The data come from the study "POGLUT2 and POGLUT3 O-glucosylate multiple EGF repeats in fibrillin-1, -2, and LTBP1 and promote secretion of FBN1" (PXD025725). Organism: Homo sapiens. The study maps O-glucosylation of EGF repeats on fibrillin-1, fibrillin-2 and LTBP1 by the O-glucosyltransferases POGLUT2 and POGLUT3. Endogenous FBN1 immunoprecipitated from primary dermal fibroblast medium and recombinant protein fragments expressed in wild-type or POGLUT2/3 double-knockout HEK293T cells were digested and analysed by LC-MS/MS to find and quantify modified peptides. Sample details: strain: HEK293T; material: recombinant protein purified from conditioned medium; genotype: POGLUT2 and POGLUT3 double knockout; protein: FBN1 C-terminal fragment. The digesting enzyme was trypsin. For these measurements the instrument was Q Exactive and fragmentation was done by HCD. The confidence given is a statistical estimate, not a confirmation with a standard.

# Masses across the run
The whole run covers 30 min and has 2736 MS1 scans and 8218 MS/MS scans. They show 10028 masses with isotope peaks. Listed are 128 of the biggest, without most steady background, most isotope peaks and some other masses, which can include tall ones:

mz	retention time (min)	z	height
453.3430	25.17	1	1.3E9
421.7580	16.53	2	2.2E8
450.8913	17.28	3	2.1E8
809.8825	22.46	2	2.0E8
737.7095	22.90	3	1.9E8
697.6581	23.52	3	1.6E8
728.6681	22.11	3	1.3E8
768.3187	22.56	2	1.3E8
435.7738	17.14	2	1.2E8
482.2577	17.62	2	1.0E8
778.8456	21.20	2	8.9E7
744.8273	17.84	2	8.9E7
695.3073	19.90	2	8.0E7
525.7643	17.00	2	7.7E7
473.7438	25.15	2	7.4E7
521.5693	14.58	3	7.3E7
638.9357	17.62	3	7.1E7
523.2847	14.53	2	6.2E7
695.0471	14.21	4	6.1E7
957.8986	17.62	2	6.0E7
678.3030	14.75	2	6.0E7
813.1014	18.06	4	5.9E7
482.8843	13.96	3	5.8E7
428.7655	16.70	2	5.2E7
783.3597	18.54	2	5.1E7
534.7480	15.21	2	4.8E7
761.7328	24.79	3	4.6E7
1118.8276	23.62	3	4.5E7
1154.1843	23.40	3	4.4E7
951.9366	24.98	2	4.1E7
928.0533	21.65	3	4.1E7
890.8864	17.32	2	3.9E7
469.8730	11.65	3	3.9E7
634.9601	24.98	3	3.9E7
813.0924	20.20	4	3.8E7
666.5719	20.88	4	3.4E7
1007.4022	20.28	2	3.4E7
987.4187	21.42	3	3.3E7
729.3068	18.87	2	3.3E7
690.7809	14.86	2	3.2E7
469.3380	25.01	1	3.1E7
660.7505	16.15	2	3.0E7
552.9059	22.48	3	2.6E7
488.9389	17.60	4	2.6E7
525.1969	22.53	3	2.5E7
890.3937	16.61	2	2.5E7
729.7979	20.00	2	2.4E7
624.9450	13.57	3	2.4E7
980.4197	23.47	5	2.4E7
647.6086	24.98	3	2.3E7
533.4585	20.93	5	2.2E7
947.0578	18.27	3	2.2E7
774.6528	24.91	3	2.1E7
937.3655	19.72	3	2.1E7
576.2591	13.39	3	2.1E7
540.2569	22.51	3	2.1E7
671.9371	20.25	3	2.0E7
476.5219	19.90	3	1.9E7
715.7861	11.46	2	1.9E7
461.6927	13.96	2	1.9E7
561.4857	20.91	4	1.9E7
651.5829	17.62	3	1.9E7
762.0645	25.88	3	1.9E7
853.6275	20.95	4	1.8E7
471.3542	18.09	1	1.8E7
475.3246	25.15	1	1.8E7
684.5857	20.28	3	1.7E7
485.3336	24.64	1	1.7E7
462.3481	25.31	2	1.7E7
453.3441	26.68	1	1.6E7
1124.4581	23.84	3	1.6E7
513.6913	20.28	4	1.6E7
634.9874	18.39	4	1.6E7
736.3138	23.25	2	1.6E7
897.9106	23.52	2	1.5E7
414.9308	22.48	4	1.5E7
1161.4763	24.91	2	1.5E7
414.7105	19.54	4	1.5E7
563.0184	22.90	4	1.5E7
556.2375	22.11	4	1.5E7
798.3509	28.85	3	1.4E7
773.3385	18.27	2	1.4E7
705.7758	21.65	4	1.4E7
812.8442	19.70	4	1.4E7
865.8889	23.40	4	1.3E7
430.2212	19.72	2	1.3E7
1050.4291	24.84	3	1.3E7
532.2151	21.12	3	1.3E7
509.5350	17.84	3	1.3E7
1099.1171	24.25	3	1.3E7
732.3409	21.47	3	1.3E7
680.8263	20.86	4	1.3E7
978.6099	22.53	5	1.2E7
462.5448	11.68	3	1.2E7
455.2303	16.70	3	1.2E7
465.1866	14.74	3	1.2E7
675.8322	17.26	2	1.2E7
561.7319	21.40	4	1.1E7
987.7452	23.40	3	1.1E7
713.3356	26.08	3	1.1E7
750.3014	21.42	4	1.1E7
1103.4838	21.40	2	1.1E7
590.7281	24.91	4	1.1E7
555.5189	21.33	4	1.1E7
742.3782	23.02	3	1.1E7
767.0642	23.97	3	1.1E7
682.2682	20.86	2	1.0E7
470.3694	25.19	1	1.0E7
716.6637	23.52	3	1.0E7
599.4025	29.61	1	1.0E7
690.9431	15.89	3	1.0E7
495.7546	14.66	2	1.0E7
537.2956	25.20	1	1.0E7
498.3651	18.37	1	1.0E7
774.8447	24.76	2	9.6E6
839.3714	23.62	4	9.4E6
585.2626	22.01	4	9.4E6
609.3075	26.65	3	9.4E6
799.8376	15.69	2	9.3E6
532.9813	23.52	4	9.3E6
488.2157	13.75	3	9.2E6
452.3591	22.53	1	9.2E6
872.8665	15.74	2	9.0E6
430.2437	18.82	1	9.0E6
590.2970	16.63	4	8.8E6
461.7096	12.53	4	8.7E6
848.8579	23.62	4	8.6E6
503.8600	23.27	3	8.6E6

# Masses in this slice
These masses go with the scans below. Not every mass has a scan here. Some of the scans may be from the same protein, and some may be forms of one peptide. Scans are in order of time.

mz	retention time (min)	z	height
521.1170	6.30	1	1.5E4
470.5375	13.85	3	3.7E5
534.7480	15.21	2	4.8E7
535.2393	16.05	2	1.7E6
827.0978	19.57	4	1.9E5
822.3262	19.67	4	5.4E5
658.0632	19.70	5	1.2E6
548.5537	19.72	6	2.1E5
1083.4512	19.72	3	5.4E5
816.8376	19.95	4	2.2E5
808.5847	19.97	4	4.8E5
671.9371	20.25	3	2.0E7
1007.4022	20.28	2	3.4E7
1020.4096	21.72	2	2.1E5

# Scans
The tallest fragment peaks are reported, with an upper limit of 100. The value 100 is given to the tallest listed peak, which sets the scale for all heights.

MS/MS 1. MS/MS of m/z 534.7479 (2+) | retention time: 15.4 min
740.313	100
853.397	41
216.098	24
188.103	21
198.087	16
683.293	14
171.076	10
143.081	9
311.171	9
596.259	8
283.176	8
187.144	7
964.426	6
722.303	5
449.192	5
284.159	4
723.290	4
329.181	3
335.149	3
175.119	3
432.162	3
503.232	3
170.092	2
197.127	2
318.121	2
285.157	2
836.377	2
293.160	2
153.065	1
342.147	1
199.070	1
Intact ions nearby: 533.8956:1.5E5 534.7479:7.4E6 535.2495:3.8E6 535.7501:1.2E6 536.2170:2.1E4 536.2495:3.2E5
Ion assignments: y1 (175.119), a2 (188.103), b2-H2O (198.087), b2-NH3 (199.070), b2 (216.098), b3-H2O (311.171), y2-NH3 (318.121), b3 (329.181), y2 (335.149), y5++ (342.147), y3-NH3 (432.162), y3 (449.192), y4 (596.259), y5 (683.293), y6-H2O (722.303), y6-NH3 (723.290), y6 (740.313), y7-NH3 (836.377), y7 (853.397)
Candidates, best first:
#1 NTIGSFNC[+57.0215]R - 0.99

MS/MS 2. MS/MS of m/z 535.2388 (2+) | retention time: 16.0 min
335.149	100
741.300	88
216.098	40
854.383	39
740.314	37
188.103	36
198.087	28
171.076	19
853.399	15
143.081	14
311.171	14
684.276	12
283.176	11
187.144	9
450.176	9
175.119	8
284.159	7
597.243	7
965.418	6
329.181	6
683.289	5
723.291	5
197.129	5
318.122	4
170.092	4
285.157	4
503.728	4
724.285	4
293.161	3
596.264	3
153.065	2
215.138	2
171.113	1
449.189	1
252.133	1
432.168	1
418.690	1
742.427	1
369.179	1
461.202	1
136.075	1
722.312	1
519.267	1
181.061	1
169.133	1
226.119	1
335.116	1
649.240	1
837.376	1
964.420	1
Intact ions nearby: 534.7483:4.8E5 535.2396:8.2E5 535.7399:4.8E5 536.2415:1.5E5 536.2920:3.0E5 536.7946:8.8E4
Compared with scan 1, the neutral mass is about 0.98 Da heavier. Recurring here: that scan's b2, b3, y1 and y2. Shifted by that mass: scan 1's y3 to 450.176, y4 to 597.243, y5 to 684.276, y6 to 741.300, y7 to 854.383.
Ion assignments: int. IG (171.113), y1 (175.119), int. TI-CO (187.144), a2 (188.103), int. TI-H2O (197.129), b2-H2O (198.087), int. TI (215.138), b2 (216.098), b3-H2O (311.171), y2-NH3 (318.122), b3 (329.181), y2 (335.149), b4-NH3 (369.179), y7-H2O++ (418.690), y3-H2O (432.168), y3 (450.176), y4 (597.243), y5 (684.276), y6-H2O (723.291), y6 (741.300), y7 (854.383)
Candidates, best first:
#1 NTIGSFN[+0.9840]C[+57.0215]R - 0.99

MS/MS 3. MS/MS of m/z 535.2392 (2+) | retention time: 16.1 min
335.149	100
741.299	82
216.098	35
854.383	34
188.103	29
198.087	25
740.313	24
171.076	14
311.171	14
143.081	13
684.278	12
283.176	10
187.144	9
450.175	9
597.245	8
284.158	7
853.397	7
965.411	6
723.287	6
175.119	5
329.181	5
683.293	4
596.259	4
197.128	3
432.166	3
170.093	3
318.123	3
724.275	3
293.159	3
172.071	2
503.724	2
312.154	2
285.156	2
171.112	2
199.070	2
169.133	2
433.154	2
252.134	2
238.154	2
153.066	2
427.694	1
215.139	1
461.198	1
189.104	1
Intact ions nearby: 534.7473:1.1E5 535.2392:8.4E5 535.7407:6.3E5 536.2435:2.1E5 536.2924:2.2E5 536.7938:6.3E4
Same precursor as scan 2 and at about the same time. Recurring here: that scan's b3, y1, y2, y3, y4, y5, y6 and y7.
Ion assignments: int. IG (171.112), y1 (175.119), int. TI-CO (187.144), a2 (188.103), int. TI-H2O (197.128), b2-H2O (198.087), b2-NH3 (199.070), int. TI (215.139), b2 (216.098), b3-H2O (311.171), b3-NH3 (312.154), y2-NH3 (318.123), b3 (329.181), y2 (335.149), y7++ (427.694), y3-H2O (432.166), y3-NH3 (433.154), y3 (450.175), y4 (597.245), y5 (684.278), y6-H2O (723.287), y6-NH3 (724.275), y6 (741.299), y7 (854.383)
Candidates, best first:
#1 NTIGSFN[+0.9840]C[+57.0215]R - 0.99

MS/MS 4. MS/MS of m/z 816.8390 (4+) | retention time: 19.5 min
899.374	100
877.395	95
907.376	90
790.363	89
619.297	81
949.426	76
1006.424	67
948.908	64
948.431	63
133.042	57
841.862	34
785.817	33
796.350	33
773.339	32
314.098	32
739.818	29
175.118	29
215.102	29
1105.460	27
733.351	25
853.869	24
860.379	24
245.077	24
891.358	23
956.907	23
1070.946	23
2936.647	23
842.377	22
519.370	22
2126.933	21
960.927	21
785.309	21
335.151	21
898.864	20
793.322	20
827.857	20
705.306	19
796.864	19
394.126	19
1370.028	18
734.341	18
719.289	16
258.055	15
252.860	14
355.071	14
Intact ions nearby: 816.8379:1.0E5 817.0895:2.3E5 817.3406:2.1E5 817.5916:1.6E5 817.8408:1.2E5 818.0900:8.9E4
Ion assignments: no assignments
Candidates, best first: none found

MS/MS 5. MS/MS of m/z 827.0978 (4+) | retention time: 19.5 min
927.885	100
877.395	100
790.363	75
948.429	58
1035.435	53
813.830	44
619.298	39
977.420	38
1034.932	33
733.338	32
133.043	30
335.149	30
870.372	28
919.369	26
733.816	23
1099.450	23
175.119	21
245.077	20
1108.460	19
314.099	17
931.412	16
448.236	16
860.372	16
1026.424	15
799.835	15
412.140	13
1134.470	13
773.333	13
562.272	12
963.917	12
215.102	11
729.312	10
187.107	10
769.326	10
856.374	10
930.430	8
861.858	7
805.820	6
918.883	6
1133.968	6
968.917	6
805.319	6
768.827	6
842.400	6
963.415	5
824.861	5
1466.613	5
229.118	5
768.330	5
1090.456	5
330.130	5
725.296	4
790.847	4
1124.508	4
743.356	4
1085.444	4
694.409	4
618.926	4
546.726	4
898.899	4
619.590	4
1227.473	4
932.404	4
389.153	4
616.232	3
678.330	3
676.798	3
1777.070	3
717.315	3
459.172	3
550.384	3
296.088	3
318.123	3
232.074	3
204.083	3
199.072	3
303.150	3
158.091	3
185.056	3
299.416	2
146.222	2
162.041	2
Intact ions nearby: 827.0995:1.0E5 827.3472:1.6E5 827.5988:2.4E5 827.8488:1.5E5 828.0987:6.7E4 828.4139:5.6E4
Ion assignments: a1 (133.043), y1-NH3 (158.091), y1 (175.119), int. DV-CO (187.107), int. DV (215.102), int. ID (229.118), int. C[+57.0215]A (232.074), int. DE (245.077), y2-NH3 (318.123), int. DVD (330.130), y2 (335.149), b3 (412.140), y3 (448.236), int. DVDE (459.172), y4 (562.272), b5 (616.232), b15+++ (618.926), y5 (619.298), b12-NH3++ (725.296), b6 (729.312), y6 (733.338), b12++ (733.816), y7-NH3 (773.333), y7 (790.363), b13-NH3++ (805.319), b13-NH3++ isotope (805.820), b13++ (813.830), b7 (842.400), y8-NH3 (860.372), b14-NH3++ (861.858), b14++ (870.372), y8 (877.395), b15-H2O++ (918.883), b15-NH3++ (919.369), b15++ (927.885), y9-NH3 (931.412), y9 (948.429), b16++ (977.420), b17-NH3++ (1026.424), b17++ (1034.932), b17++ isotope (1035.435), y10-H2O (1090.456), b18++ (1099.450), y10 (1108.460), b12 (1466.613)
Candidates, best first:
#1 C[+57.0215]NHGFILSH[+57.0215]NNDC[+57.0215]IDVDEC[+57.0215]ASGNGNLC[+57.0215]R - 0.65
#2 C[+57.0215]NHGFILSHNND[+57.0215]C[+57.0215]IDVDEC[+57.0215]ASGNGNLC[+57.0215]R - 0.05
Same sequence; the site is what is uncertain.

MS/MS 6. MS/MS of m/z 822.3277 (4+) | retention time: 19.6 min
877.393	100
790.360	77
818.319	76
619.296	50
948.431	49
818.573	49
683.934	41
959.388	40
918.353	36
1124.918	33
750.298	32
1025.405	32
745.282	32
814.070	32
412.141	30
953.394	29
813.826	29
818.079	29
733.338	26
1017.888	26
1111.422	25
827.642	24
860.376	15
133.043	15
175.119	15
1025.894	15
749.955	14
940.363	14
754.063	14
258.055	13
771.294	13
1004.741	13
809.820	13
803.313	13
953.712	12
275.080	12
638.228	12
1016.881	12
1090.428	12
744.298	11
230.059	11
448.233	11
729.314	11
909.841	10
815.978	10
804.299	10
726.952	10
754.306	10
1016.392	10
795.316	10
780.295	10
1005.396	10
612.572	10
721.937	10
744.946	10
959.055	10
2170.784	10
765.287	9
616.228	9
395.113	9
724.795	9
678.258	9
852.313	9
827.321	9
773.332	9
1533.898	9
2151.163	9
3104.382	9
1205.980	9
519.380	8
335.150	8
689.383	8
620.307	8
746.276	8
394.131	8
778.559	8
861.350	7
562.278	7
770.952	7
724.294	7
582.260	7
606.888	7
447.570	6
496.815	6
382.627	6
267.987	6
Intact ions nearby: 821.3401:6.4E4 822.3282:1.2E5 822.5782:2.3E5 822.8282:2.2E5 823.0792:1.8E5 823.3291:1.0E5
Ion assignments: a1 (133.043), y1 (175.119), b2-NH3 (258.055), b2 (275.080), y2 (335.150), b3-H2O (394.131), b3-NH3 (395.113), b3 (412.141), y3 (448.233), y4 (562.278), b10-NH3++ (582.260), b15+++ (612.572), b5 (616.228), y5 (619.296), b17+++ (683.934), b18+++ (726.952), b6 (729.314), y6 (733.338), y7-NH3 (773.332), b19+++ (780.295), y7 (790.360), b13++ (804.299), p-NH3++++ (818.079), b14-NH3++ (852.313), y8-NH3 (860.376), y8 (877.393), b15-NH3++ (909.841), b15++ (918.353), y9 (948.431), y25+++ (959.055), b16-NH3++ (959.388), y26+++ (1004.741), b17-H2O++ (1016.392), b17-NH3++ (1016.881), b17++ (1025.405)
Candidates, best first:
#1 C[+57.0215]NHGFILSHNNDC[+57.0215]IDVDEC[+57.0215]ASGNGNLC[+57.0215]R, carrying a potassium ion in place of a proton (+37.956 Da) at an undetermined site - 0.90

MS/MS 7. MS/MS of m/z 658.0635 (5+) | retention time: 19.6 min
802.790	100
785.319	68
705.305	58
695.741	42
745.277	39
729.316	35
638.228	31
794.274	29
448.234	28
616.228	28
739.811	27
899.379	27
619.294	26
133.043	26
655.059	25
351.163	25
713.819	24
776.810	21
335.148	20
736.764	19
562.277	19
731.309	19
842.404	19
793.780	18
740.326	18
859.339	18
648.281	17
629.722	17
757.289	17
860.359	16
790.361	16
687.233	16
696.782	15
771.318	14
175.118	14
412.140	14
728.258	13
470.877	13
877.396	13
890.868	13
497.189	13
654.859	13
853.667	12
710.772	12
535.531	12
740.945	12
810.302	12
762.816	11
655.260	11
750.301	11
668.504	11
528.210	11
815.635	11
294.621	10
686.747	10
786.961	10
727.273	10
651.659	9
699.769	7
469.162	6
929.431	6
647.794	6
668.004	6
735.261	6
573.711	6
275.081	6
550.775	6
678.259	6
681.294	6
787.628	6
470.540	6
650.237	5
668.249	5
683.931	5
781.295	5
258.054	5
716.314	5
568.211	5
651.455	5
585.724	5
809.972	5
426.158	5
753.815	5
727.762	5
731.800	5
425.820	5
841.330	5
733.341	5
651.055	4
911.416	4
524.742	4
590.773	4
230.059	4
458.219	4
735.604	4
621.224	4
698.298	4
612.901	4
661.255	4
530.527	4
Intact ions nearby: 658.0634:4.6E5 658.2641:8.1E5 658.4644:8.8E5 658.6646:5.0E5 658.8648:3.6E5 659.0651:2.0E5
Same neutral mass as scan 6, in a different charge state and at about the same time. A modification may sit on another residue here, which would move the fragments between the two sites. Recurring here: scan 6's y1, y2, y3, y4, y5, y6, y7 and y8.
Ion assignments: a1 (133.043), y1 (175.118), b2-NH3 (258.054), b2 (275.081), y2 (335.148), b3 (412.140), y3 (448.234), b4 (469.162), b12+++ (470.540), b9-H2O++ (524.742), y4 (562.277), b10++ (590.773), b5 (616.228), y5 (619.294), y11-NH3++ (629.722), y11++ (638.228), b11++ (647.794), y12-H2O++ (686.747), y12-NH3++ (687.233), y12++ (695.741), b12-NH3++ (696.782), b12++ (705.305), y6-NH3 (716.314), b6 (729.316), y6 (733.341), y13-NH3++ (736.764), y13++ (745.277), b13-NH3++ (776.810), b13++ (785.319), y7 (790.361), y14-H2O++ (793.780), y14-NH3++ (794.274), y14++ (802.790), y21+++ (815.635), b7 (842.404), y15++ (859.339), y8-NH3 (860.359), y8 (877.396), b15-NH3++ (890.868), b15++ (899.379), b8-H2O (911.416), b8 (929.431)
Candidates, best first:
#1 C[+57.0215]NHGFILSHNNDC[+57.0215]IDVDEC[+57.0215]ASGNGNLC[+57.0215]R + a potassium ion in place of a proton (+37.956 Da) (site open) - 0.90

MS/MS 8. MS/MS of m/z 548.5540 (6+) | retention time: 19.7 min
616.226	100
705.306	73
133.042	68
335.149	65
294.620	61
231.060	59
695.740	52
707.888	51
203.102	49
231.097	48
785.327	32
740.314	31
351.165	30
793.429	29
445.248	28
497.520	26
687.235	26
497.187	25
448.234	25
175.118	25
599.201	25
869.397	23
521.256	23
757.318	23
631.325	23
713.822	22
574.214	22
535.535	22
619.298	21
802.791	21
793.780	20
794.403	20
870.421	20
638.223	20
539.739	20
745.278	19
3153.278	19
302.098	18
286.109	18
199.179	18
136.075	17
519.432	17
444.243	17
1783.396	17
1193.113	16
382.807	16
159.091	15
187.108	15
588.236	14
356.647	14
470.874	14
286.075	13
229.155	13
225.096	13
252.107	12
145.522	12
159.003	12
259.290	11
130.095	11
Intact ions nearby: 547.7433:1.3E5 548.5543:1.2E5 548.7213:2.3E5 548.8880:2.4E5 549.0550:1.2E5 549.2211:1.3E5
Ion assignments: a1 (133.042), y1 (175.118), y2 (335.149), b6-NH3++ (356.647), y3 (448.234), a5 (588.236), b5-NH3 (599.201), b5 (616.226), y5 (619.298), y11++ (638.223), y12-NH3++ (687.235), y12++ (695.740), b12++ (705.306), y13++ (745.278), b13++ (785.327), y14-H2O++ (793.780), y14++ (802.791)
Candidates, best first:
#1 C[+57.0215]NHGFILSHNNDC[+57.0215]IDVDEC[+57.0215]ASGNGNLC[+57.0215]R plus a calcium ion in place of two protons (+37.947 Da), site not determined - 0.40

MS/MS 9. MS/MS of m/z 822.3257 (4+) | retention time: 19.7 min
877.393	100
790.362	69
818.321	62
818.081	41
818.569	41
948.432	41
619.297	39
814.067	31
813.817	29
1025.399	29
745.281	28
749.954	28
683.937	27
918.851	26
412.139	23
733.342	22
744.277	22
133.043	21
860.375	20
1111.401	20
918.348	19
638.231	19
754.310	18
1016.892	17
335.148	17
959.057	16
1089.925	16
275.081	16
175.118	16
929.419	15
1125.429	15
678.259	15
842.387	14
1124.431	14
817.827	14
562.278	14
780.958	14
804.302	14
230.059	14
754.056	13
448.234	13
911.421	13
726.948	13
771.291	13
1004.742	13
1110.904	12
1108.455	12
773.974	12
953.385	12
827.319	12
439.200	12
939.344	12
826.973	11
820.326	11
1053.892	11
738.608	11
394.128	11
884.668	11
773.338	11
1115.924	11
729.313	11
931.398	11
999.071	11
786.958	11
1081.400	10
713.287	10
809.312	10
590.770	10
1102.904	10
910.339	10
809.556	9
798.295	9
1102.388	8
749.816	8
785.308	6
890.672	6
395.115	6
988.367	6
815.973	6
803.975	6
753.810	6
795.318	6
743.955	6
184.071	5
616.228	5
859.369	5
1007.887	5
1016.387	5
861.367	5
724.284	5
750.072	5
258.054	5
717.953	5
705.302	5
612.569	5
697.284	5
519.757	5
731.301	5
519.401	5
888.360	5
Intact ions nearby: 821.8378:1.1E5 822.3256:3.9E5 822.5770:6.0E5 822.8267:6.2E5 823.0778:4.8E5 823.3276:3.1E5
Same neutral mass as scan 7, at another charge and at about the same time. A modification may sit on another residue here, which would move the fragments between the two sites. Shared peaks include that scan's y2, y3, y4, y5, y6, y7, y8 and y13++.
Ion assignments: a1 (133.043), y1 (175.118), b2-NH3 (258.054), b2 (275.081), y2 (335.148), b3-H2O (394.128), b3-NH3 (395.115), b3 (412.139), y8++ (439.200), y3 (448.234), y4 (562.278), b10++ (590.770), b5 (616.228), y5 (619.297), b17+++ (683.937), b12++ (705.302), b18+++ (726.948), b6 (729.313), y6 (733.342), y13++ (745.281), y26++++ (753.810), y26++++ isotope (754.056), y26++++ 2nd isotope (754.310), y7-NH3 (773.338), b13++ (785.308), y7 (790.362), b20+++ (803.975), b20+++ isotope (804.302), p-H2O++++ (817.827), p-NH3++++ (818.081), b7 (842.387), y8-H2O (859.369), y8-NH3 (860.375), y8 (877.393), b8-H2O (911.421), b8 (929.419), y9-NH3 (931.398), y16++ (939.344), y9 (948.432), y25+++ (959.057), y26+++ (1004.742), b17-H2O++ (1016.387), b17-NH3++ (1016.892), b17++ (1025.399), y18++ (1053.892), b18-NH3++ (1081.400), b18++ (1089.925), y19-NH3++ (1102.388), y10 (1108.455), y19++ (1110.904), y19++ isotope (1111.401)
Candidates, best first:
#1 C[+57.0215]NHGFILSHNNDC[+57.0215]IDVDEC[+57.0215]ASGNGNLC[+57.0215]R, carrying a calcium ion in place of two protons (+37.947 Da) at an undetermined site - 0.90

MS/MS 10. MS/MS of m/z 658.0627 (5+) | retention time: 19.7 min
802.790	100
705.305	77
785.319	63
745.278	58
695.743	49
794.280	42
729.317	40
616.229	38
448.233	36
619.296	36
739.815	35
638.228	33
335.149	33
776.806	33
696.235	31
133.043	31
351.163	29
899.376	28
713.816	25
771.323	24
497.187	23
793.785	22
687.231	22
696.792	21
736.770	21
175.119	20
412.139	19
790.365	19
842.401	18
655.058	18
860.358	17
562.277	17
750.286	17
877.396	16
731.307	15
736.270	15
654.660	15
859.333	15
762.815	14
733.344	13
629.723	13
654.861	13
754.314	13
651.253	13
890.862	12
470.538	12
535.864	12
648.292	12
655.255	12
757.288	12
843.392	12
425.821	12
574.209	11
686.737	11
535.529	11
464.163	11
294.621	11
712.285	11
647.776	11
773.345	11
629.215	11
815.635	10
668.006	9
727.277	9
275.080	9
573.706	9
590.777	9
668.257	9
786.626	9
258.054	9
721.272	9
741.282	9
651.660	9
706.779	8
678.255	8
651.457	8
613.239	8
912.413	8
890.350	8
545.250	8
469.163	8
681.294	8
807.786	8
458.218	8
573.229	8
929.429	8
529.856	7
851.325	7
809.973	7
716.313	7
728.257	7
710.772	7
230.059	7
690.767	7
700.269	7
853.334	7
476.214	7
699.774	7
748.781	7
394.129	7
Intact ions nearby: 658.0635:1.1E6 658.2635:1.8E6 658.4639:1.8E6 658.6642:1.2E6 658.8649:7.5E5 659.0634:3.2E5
Same neutral mass as scan 9, in a different charge state and at about the same time. A modification may sit on another residue here, which would move the fragments between the two sites. Shared peaks include scan 9's y2, y3, y4, y5, y6, y7, y8 and y13++.
Ion assignments: a1 (133.043), y1 (175.119), b2-NH3 (258.054), b2 (275.080), y2 (335.149), b3-H2O (394.129), b3 (412.139), y3 (448.233), b4 (469.163), b12+++ (470.538), y4-NH3 (545.250), y4 (562.277), b10++ (590.777), b5 (616.229), y5 (619.296), y11-NH3++ (629.723), y11++ (638.228), p-NH3^5 (654.660), p-NH3^5 isotope (654.861), p-NH3^5 2nd isotope (655.058), p-NH3^5 3rd isotope (655.255), y12-H2O++ (686.737), y12-NH3++ (687.231), y12++ (695.743), b12-NH3++ (696.792), b12++ (705.305), b6-NH3 (712.285), y6-NH3 (716.313), b6 (729.317), y6 (733.344), y13-H2O++ (736.270), y13-NH3++ (736.770), y13++ (745.278), y7-NH3 (773.345), b13-NH3++ (776.806), b13++ (785.319), y20+++ (786.626), y7 (790.365), y14-H2O++ (793.785), y14-NH3++ (794.280), y14++ (802.790), y21+++ (815.635), b7 (842.401), y22+++ (853.334), y15++ (859.333), y8 (877.396), b15-NH3++ (890.862), b15++ (899.376), b8-NH3 (912.413), b8 (929.429)
Candidates, best first:
#1 C[+57.0215]NHGFILSHNNDC[+57.0215]IDVDEC[+57.0215]ASGNGNLC[+57.0215]R with a calcium ion in place of two protons (+37.947 Da) (unlocalised) - 0.90

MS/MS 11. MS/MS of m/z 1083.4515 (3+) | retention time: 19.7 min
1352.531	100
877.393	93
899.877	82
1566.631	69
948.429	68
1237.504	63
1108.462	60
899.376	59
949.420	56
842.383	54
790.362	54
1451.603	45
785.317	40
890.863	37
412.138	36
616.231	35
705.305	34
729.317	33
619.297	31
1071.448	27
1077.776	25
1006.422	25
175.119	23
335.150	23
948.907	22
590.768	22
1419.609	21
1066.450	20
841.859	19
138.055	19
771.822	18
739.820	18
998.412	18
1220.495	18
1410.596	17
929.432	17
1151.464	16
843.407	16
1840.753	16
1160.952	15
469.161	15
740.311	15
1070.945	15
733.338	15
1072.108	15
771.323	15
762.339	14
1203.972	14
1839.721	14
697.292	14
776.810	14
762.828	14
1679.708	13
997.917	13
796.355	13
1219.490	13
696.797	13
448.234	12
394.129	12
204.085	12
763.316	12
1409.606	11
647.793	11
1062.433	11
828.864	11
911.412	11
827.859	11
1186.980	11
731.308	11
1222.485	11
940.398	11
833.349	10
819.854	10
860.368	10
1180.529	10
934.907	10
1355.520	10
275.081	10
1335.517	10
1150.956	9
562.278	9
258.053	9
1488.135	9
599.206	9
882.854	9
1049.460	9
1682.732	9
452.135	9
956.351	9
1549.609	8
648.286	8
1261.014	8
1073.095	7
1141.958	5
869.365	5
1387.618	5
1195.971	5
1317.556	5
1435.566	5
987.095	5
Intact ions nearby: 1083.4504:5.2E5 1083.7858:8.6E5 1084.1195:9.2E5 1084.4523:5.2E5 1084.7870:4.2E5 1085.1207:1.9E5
Relative to scan 9, the neutral mass is about 37.94 Da lighter. Recurring here: scan 9's y3, y4, y5, y6, y7, y8, y9 and y10. Moved by the same mass, divided by the ion's charge: scan 9's b17++ to 1006.422, b18++ to 1070.945.
Ion assignments: y1 (175.119), b2-NH3 (258.053), b2 (275.081), y2 (335.150), b3-H2O (394.129), b3 (412.138), y3 (448.234), b4-NH3 (452.135), b4 (469.161), y4 (562.278), b10++ (590.768), b5-NH3 (599.206), b5 (616.231), y5 (619.297), b11++ (647.793), b12-NH3++ (696.797), b12-NH3++ isotope (697.292), b12++ (705.305), b6 (729.317), y6 (733.338), b13-NH3++ (776.810), b13++ (785.317), y7 (790.362), b14-NH3++ (833.349), b14++ (841.859), y8-NH3 (860.368), y8 (877.393), b15-NH3++ (890.863), b15++ (899.376), b15++ isotope (899.877), b8-H2O (911.412), b8 (929.432), b16-NH3++ (940.398), y9 (948.429), b16++ (948.907), b17-NH3++ (997.917), b17-NH3++ isotope (998.412), b17++ (1006.422), b9-NH3 (1049.460), b18-NH3++ (1062.433), b18++ (1070.945), b18++ isotope (1071.448), p-NH3+++ (1077.776), y10 (1108.462), b19-H2O++ (1141.958), b19++ (1150.956), y20-H2O++ (1151.464), b10 (1180.529), y21++ (1203.972), y11-H2O (1219.490), y11-H2O isotope (1220.495), y11 (1237.504), y12-NH3 (1335.517), y12 (1352.531), b12 (1409.606), y25-NH3++ (1410.596), y13 (1451.603), y14-NH3 (1549.609), y14 (1566.631), y15 (1679.708), b14 (1682.732), y16 (1839.721)
Candidates, best first:
#1 C[+57.0215]NHGFILSHNNDC[+57.0215]IDVDEC[+57.0215]ASGNGNLC[+57.0215]R - 0.99

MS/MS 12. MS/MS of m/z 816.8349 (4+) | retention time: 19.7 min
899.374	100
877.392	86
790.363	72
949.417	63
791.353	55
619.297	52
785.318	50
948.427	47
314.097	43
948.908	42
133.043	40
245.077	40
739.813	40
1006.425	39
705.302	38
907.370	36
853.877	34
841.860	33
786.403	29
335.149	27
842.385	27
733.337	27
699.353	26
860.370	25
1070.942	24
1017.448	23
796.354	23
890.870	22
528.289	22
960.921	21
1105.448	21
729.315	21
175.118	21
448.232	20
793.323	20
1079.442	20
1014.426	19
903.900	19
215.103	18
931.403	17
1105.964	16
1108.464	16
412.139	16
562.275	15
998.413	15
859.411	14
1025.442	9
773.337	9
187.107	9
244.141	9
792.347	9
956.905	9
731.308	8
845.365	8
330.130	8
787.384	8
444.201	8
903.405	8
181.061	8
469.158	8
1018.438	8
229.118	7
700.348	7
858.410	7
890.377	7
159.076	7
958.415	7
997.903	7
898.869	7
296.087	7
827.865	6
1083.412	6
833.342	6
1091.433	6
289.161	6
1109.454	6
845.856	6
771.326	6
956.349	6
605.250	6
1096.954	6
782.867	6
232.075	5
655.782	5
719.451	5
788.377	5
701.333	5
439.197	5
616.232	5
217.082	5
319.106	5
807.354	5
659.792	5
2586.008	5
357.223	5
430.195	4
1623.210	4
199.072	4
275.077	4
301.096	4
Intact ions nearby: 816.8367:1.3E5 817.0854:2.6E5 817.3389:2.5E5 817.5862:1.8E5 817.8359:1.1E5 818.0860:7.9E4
Ion assignments: no assignments
Candidates, best first: no confident match

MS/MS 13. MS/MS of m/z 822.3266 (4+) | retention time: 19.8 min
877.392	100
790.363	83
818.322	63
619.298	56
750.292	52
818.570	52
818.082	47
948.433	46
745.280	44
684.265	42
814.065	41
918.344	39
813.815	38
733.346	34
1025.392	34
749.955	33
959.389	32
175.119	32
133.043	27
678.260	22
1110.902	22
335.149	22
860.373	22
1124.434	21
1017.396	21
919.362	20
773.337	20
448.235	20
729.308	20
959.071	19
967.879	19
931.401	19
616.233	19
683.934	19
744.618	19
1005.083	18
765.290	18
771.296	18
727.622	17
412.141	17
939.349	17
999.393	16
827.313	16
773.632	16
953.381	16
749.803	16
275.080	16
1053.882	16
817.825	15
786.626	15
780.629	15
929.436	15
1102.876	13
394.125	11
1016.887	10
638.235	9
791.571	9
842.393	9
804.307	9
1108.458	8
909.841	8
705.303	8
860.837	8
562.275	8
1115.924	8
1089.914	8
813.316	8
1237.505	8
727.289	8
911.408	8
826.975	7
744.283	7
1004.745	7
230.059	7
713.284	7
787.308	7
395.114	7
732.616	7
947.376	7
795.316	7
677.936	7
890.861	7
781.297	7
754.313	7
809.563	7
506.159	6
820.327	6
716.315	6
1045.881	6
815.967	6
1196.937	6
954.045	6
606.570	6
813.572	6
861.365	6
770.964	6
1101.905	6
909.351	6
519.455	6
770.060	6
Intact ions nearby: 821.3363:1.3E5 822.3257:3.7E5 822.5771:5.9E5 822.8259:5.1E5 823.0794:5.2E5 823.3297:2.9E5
Same neutral mass as scan 10, at another charge and at about the same time. A modification may sit on another residue here, which would move the fragments between the two sites. Recurring here: scan 10's y2, y3, y4, y5, y6, y7, y8 and y20+++.
Ion assignments: a1 (133.043), y1 (175.119), b2 (275.080), y2 (335.149), b3-H2O (394.125), b3-NH3 (395.114), b3 (412.141), y3 (448.235), y4 (562.275), b5 (616.233), y5 (619.298), b17+++ (683.934), b17+++ isotope (684.265), y6-NH3 (716.315), b6 (729.308), y6 (733.346), y7-NH3 (773.337), y20+++ (786.626), y7 (790.363), b13++ (804.307), p-H2O++++ (817.825), p-NH3++++ (818.082), b7 (842.393), y8-NH3 (860.373), b14++ (860.837), y8 (877.392), b15-H2O++ (909.351), b15-NH3++ (909.841), b8-H2O (911.408), b15++ (918.344), b8 (929.436), y9-NH3 (931.401), y9 (948.433), y25+++ (959.071), b16++ (967.879), y26+++ (1004.745), y26+++ isotope (1005.083), b17-NH3++ (1016.887), b17-NH3++ isotope (1017.396), b17++ (1025.392), y18++ (1053.882), b18++ (1089.914), y19-H2O++ (1101.905), y10 (1108.458), y19++ (1110.902), b20-NH3++ (1196.937), y11 (1237.505)
Candidates, best first:
#1 C[+57.0215]NHGFILSHNNDC[+57.0215]IDVDEC[+57.0215]ASGNGNLC[+57.0215]R and a calcium ion in place of two protons (+37.947 Da), position not fixed by the fragments - 0.90

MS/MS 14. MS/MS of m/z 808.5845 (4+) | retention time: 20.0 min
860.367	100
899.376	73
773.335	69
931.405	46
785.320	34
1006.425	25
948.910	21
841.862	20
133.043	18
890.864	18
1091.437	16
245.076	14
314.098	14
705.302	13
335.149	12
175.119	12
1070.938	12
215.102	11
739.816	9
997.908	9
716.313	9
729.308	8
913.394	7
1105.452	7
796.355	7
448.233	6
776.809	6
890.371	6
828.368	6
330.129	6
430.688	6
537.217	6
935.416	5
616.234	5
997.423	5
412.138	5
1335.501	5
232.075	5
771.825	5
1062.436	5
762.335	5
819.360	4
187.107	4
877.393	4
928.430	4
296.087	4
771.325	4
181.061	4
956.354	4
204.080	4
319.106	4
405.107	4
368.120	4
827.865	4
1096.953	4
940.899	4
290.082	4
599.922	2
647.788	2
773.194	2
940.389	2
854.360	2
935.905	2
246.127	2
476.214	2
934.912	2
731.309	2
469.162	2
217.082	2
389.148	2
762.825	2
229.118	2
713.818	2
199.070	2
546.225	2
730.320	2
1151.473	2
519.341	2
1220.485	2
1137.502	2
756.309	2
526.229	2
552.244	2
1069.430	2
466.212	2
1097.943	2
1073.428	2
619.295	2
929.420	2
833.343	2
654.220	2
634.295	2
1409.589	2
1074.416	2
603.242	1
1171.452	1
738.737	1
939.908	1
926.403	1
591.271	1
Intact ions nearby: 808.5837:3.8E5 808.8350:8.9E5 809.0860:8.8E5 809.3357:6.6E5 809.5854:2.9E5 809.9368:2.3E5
Compared with scan 11, the neutral mass is about 17.02 Da lighter. The peaks in common include that scan's b15++, b16++, b17++, b18++, y1, y2, y3 and y5. Shifted by that mass: that scan's y6 to 716.313, y7 to 773.335, y8 to 860.367, y9 to 931.405, y10 to 1091.437.
Ion assignments: a1 (133.043), y1 (175.119), int. DV-CO (187.107), int. C[+57.0215]A-CO (204.080), int. DV (215.102), int. DE-CO (217.082), int. ID (229.118), int. C[+57.0215]A (232.075), int. DE (245.076), int. EC[+57.0215] (290.082), int. C[+57.0215]AS (319.106), int. DVD (330.129), y2 (335.149), int. DC[+57.0215]I (389.148), int. DEC[+57.0215] (405.107), b3 (412.138), y8++ (430.688), y3 (448.233), y9++ (466.212), b4 (469.162), y10-H2O++ (537.217), y10++ (546.225), b15+++ (599.922), b5 (616.234), y5 (619.295), b11++ (647.788), b12++ (705.302), y6 (716.313), b6 (729.308), y7-NH3 (756.309), y7 (773.335), b13-NH3++ (776.809), b13++ (785.320), b14-NH3++ (833.343), b14++ (841.862), y8 (860.367), b15-H2O++ (890.371), b15-NH3++ (890.864), b15++ (899.376), y9-H2O (913.394), b8 (929.420), y9 (931.405), b16-H2O++ (939.908), b16-NH3++ (940.389), b16++ (948.910), b17-H2O++ (997.423), b17-NH3++ (997.908), b17++ (1006.425), b18-NH3++ (1062.436), b18++ (1070.938), y10-H2O (1073.428), y10-NH3 (1074.416), y10 (1091.437), y11 (1220.485), y12 (1335.501), b12 (1409.589)
Candidates, best first:
#1 C[+57.0215]NHGFILSHNNDC[+57.0215]IDVDEC[+57.0215]ASGN[-17.0265]GNLC[+57.0215]R - 0.65
#2 C[+57.0215]NHGFILSHNNDC[+57.0215]IDVDEC[+57.0215]ASGNGN[-17.0265]LC[+57.0215]R - 0.05
Same sequence; the site is what is uncertain.

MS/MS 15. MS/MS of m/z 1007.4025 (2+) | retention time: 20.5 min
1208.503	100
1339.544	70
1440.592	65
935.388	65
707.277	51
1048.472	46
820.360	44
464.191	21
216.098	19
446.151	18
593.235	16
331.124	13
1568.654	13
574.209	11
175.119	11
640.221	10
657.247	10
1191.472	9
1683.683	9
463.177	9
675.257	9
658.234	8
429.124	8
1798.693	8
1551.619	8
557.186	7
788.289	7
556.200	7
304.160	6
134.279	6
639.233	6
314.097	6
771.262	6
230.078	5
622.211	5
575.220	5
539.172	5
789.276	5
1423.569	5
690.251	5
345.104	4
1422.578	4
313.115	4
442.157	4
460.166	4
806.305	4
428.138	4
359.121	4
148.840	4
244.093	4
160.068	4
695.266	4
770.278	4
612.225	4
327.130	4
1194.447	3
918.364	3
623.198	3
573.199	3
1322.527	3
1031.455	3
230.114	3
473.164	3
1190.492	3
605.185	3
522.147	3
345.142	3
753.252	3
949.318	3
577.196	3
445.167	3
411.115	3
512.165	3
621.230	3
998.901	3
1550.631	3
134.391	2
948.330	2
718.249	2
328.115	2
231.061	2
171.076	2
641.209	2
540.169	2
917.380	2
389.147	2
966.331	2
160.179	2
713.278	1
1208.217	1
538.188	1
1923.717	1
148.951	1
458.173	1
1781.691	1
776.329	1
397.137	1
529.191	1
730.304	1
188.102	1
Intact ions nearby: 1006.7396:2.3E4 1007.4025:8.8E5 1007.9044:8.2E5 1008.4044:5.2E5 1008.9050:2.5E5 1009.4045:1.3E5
Ion assignments: y1 (175.119), a2 (188.102), b2 (216.098), int. ND (230.078), int. QT (230.114), int. DD (231.061), int. DQ (244.093), y2 (304.160), b3-H2O (313.115), b3-NH3 (314.097), int. DQT-H2O (327.130), b3 (331.124), int. NDD (345.104), int. DQT (345.142), int. DDQ (359.121), int. C[+57.0215]LD (389.147), b4-H2O (428.138), b4-NH3 (429.124), b4 (446.151), int. DDQT (460.166), y3 (464.191), int. NDDQ (473.164), b5-H2O (556.200), b5-NH3 (557.186), b5 (574.209), y4-H2O (575.220), y4 (593.235), b6-H2O (657.247), b6-NH3 (658.234), b6 (675.257), y5-NH3 (690.251), y5 (707.277), b7-H2O (788.289), b7-NH3 (789.276), b7 (806.305), y6 (820.360), y7-H2O (917.380), y7-NH3 (918.364), y7 (935.388), b8 (966.331), y8 (1048.472), y9-H2O (1190.492), y9-NH3 (1191.472), b10 (1194.447), y9 (1208.503), y10-NH3 (1322.527), y10 (1339.544), y11-H2O (1422.578), y11-NH3 (1423.569), y11 (1440.592), y12-NH3 (1551.619), y12 (1568.654), y13 (1683.683), y14-NH3 (1781.691), y14 (1798.693)
Candidates, best first:
#1 TNDDQTMC[+57.0215]LDINEC[+57.0215]ER - 0.99

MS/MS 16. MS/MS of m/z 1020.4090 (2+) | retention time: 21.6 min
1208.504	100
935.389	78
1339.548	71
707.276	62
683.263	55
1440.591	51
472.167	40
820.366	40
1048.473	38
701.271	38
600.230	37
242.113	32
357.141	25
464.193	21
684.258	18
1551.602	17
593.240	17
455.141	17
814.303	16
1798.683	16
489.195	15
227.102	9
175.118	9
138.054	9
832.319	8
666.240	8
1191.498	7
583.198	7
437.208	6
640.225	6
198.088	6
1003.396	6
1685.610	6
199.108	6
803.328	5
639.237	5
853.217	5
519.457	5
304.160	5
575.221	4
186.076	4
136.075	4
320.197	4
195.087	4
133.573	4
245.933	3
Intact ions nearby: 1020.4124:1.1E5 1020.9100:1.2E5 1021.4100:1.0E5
Against scan 15, the neutral mass is about 26.01 Da heavier. Recurring here: that scan's y5, y6, y7, y8, y9, y10, y11 and y14. Moved by the same mass: scan 15's b2 to 242.113, b3 to 357.141, b4 to 472.167, b5 to 600.230, b6 to 701.271.
Ion assignments: y1 (175.118), b2 (242.113), y2 (304.160), b3 (357.141), b4-NH3 (455.141), y3 (464.193), b4 (472.167), y4-H2O (575.221), b5-NH3 (583.198), y4 (593.240), b5 (600.230), b6-H2O (683.263), b6-NH3 (684.258), b6 (701.271), y5 (707.276), y6-NH3 (803.328), b7-H2O (814.303), y6 (820.366), b7 (832.319), y7 (935.389), y8 (1048.473), y9-NH3 (1191.498), y9 (1208.504), y10 (1339.548), y11 (1440.591), y12-NH3 (1551.602), y14 (1798.683)
Candidates, best first:
#1 [+26.0157]-TNDDQTMC[+57.0215]LDINEC[+57.0215]ER - 0.80

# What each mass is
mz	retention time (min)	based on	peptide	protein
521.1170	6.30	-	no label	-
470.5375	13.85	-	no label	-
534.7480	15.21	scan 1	NTIGSFNC[+57.0215]R	FBN1
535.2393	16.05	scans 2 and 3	NTIGSFN[+0.9840]C[+57.0215]R	FBN1
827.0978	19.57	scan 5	C[+57.0215]NHGFILSH[+57.0215]NNDC[+57.0215]IDVDEC[+57.0215]ASGNGNLC[+57.0215]R (uncertain)	FBN1, if the peptide is right
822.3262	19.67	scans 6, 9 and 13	C[+57.0215]NHGFILSHNNDC[+57.0215]IDVDEC[+57.0215]ASGNGNLC[+57.0215]R with a calcium ion in place of two protons (+37.947 Da) (unlocalised)	FBN1
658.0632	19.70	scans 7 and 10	C[+57.0215]NHGFILSHNNDC[+57.0215]IDVDEC[+57.0215]ASGNGNLC[+57.0215]R with a potassium ion in place of a proton (+37.956 Da); the site is not settled	FBN1
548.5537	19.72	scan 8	C[+57.0215]NHGFILSHNNDC[+57.0215]IDVDEC[+57.0215]ASGNGNLC[+57.0215]R with a calcium ion in place of two protons (+37.947 Da); the site is not settled (only a guess)	FBN1, if the peptide is right
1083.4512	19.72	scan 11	C[+57.0215]NHGFILSHNNDC[+57.0215]IDVDEC[+57.0215]ASGNGNLC[+57.0215]R	FBN1
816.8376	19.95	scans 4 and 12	no label	-
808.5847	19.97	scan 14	C[+57.0215]NHGFILSHNNDC[+57.0215]IDVDEC[+57.0215]ASGN[-17.0265]GNLC[+57.0215]R (uncertain)	FBN1, if the peptide is right
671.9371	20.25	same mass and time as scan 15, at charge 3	TNDDQTMC[+57.0215]LDINEC[+57.0215]ER	FBN1
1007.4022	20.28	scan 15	TNDDQTMC[+57.0215]LDINEC[+57.0215]ER	FBN1
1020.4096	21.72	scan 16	[+26.0157]-TNDDQTMC[+57.0215]LDINEC[+57.0215]ER (uncertain)	FBN1, if the peptide is right

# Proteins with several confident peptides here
- Scans 1, 2, 3, 6, 7, 9, 10, 11, 13 and 15: 3 peptides of Fibrillin-1 (FBN1, P35555). These scans cover residues 1882-1897 and 1907-1943 of its 2871 residues. Scans 5, 8, 14 and 16 may belong here too.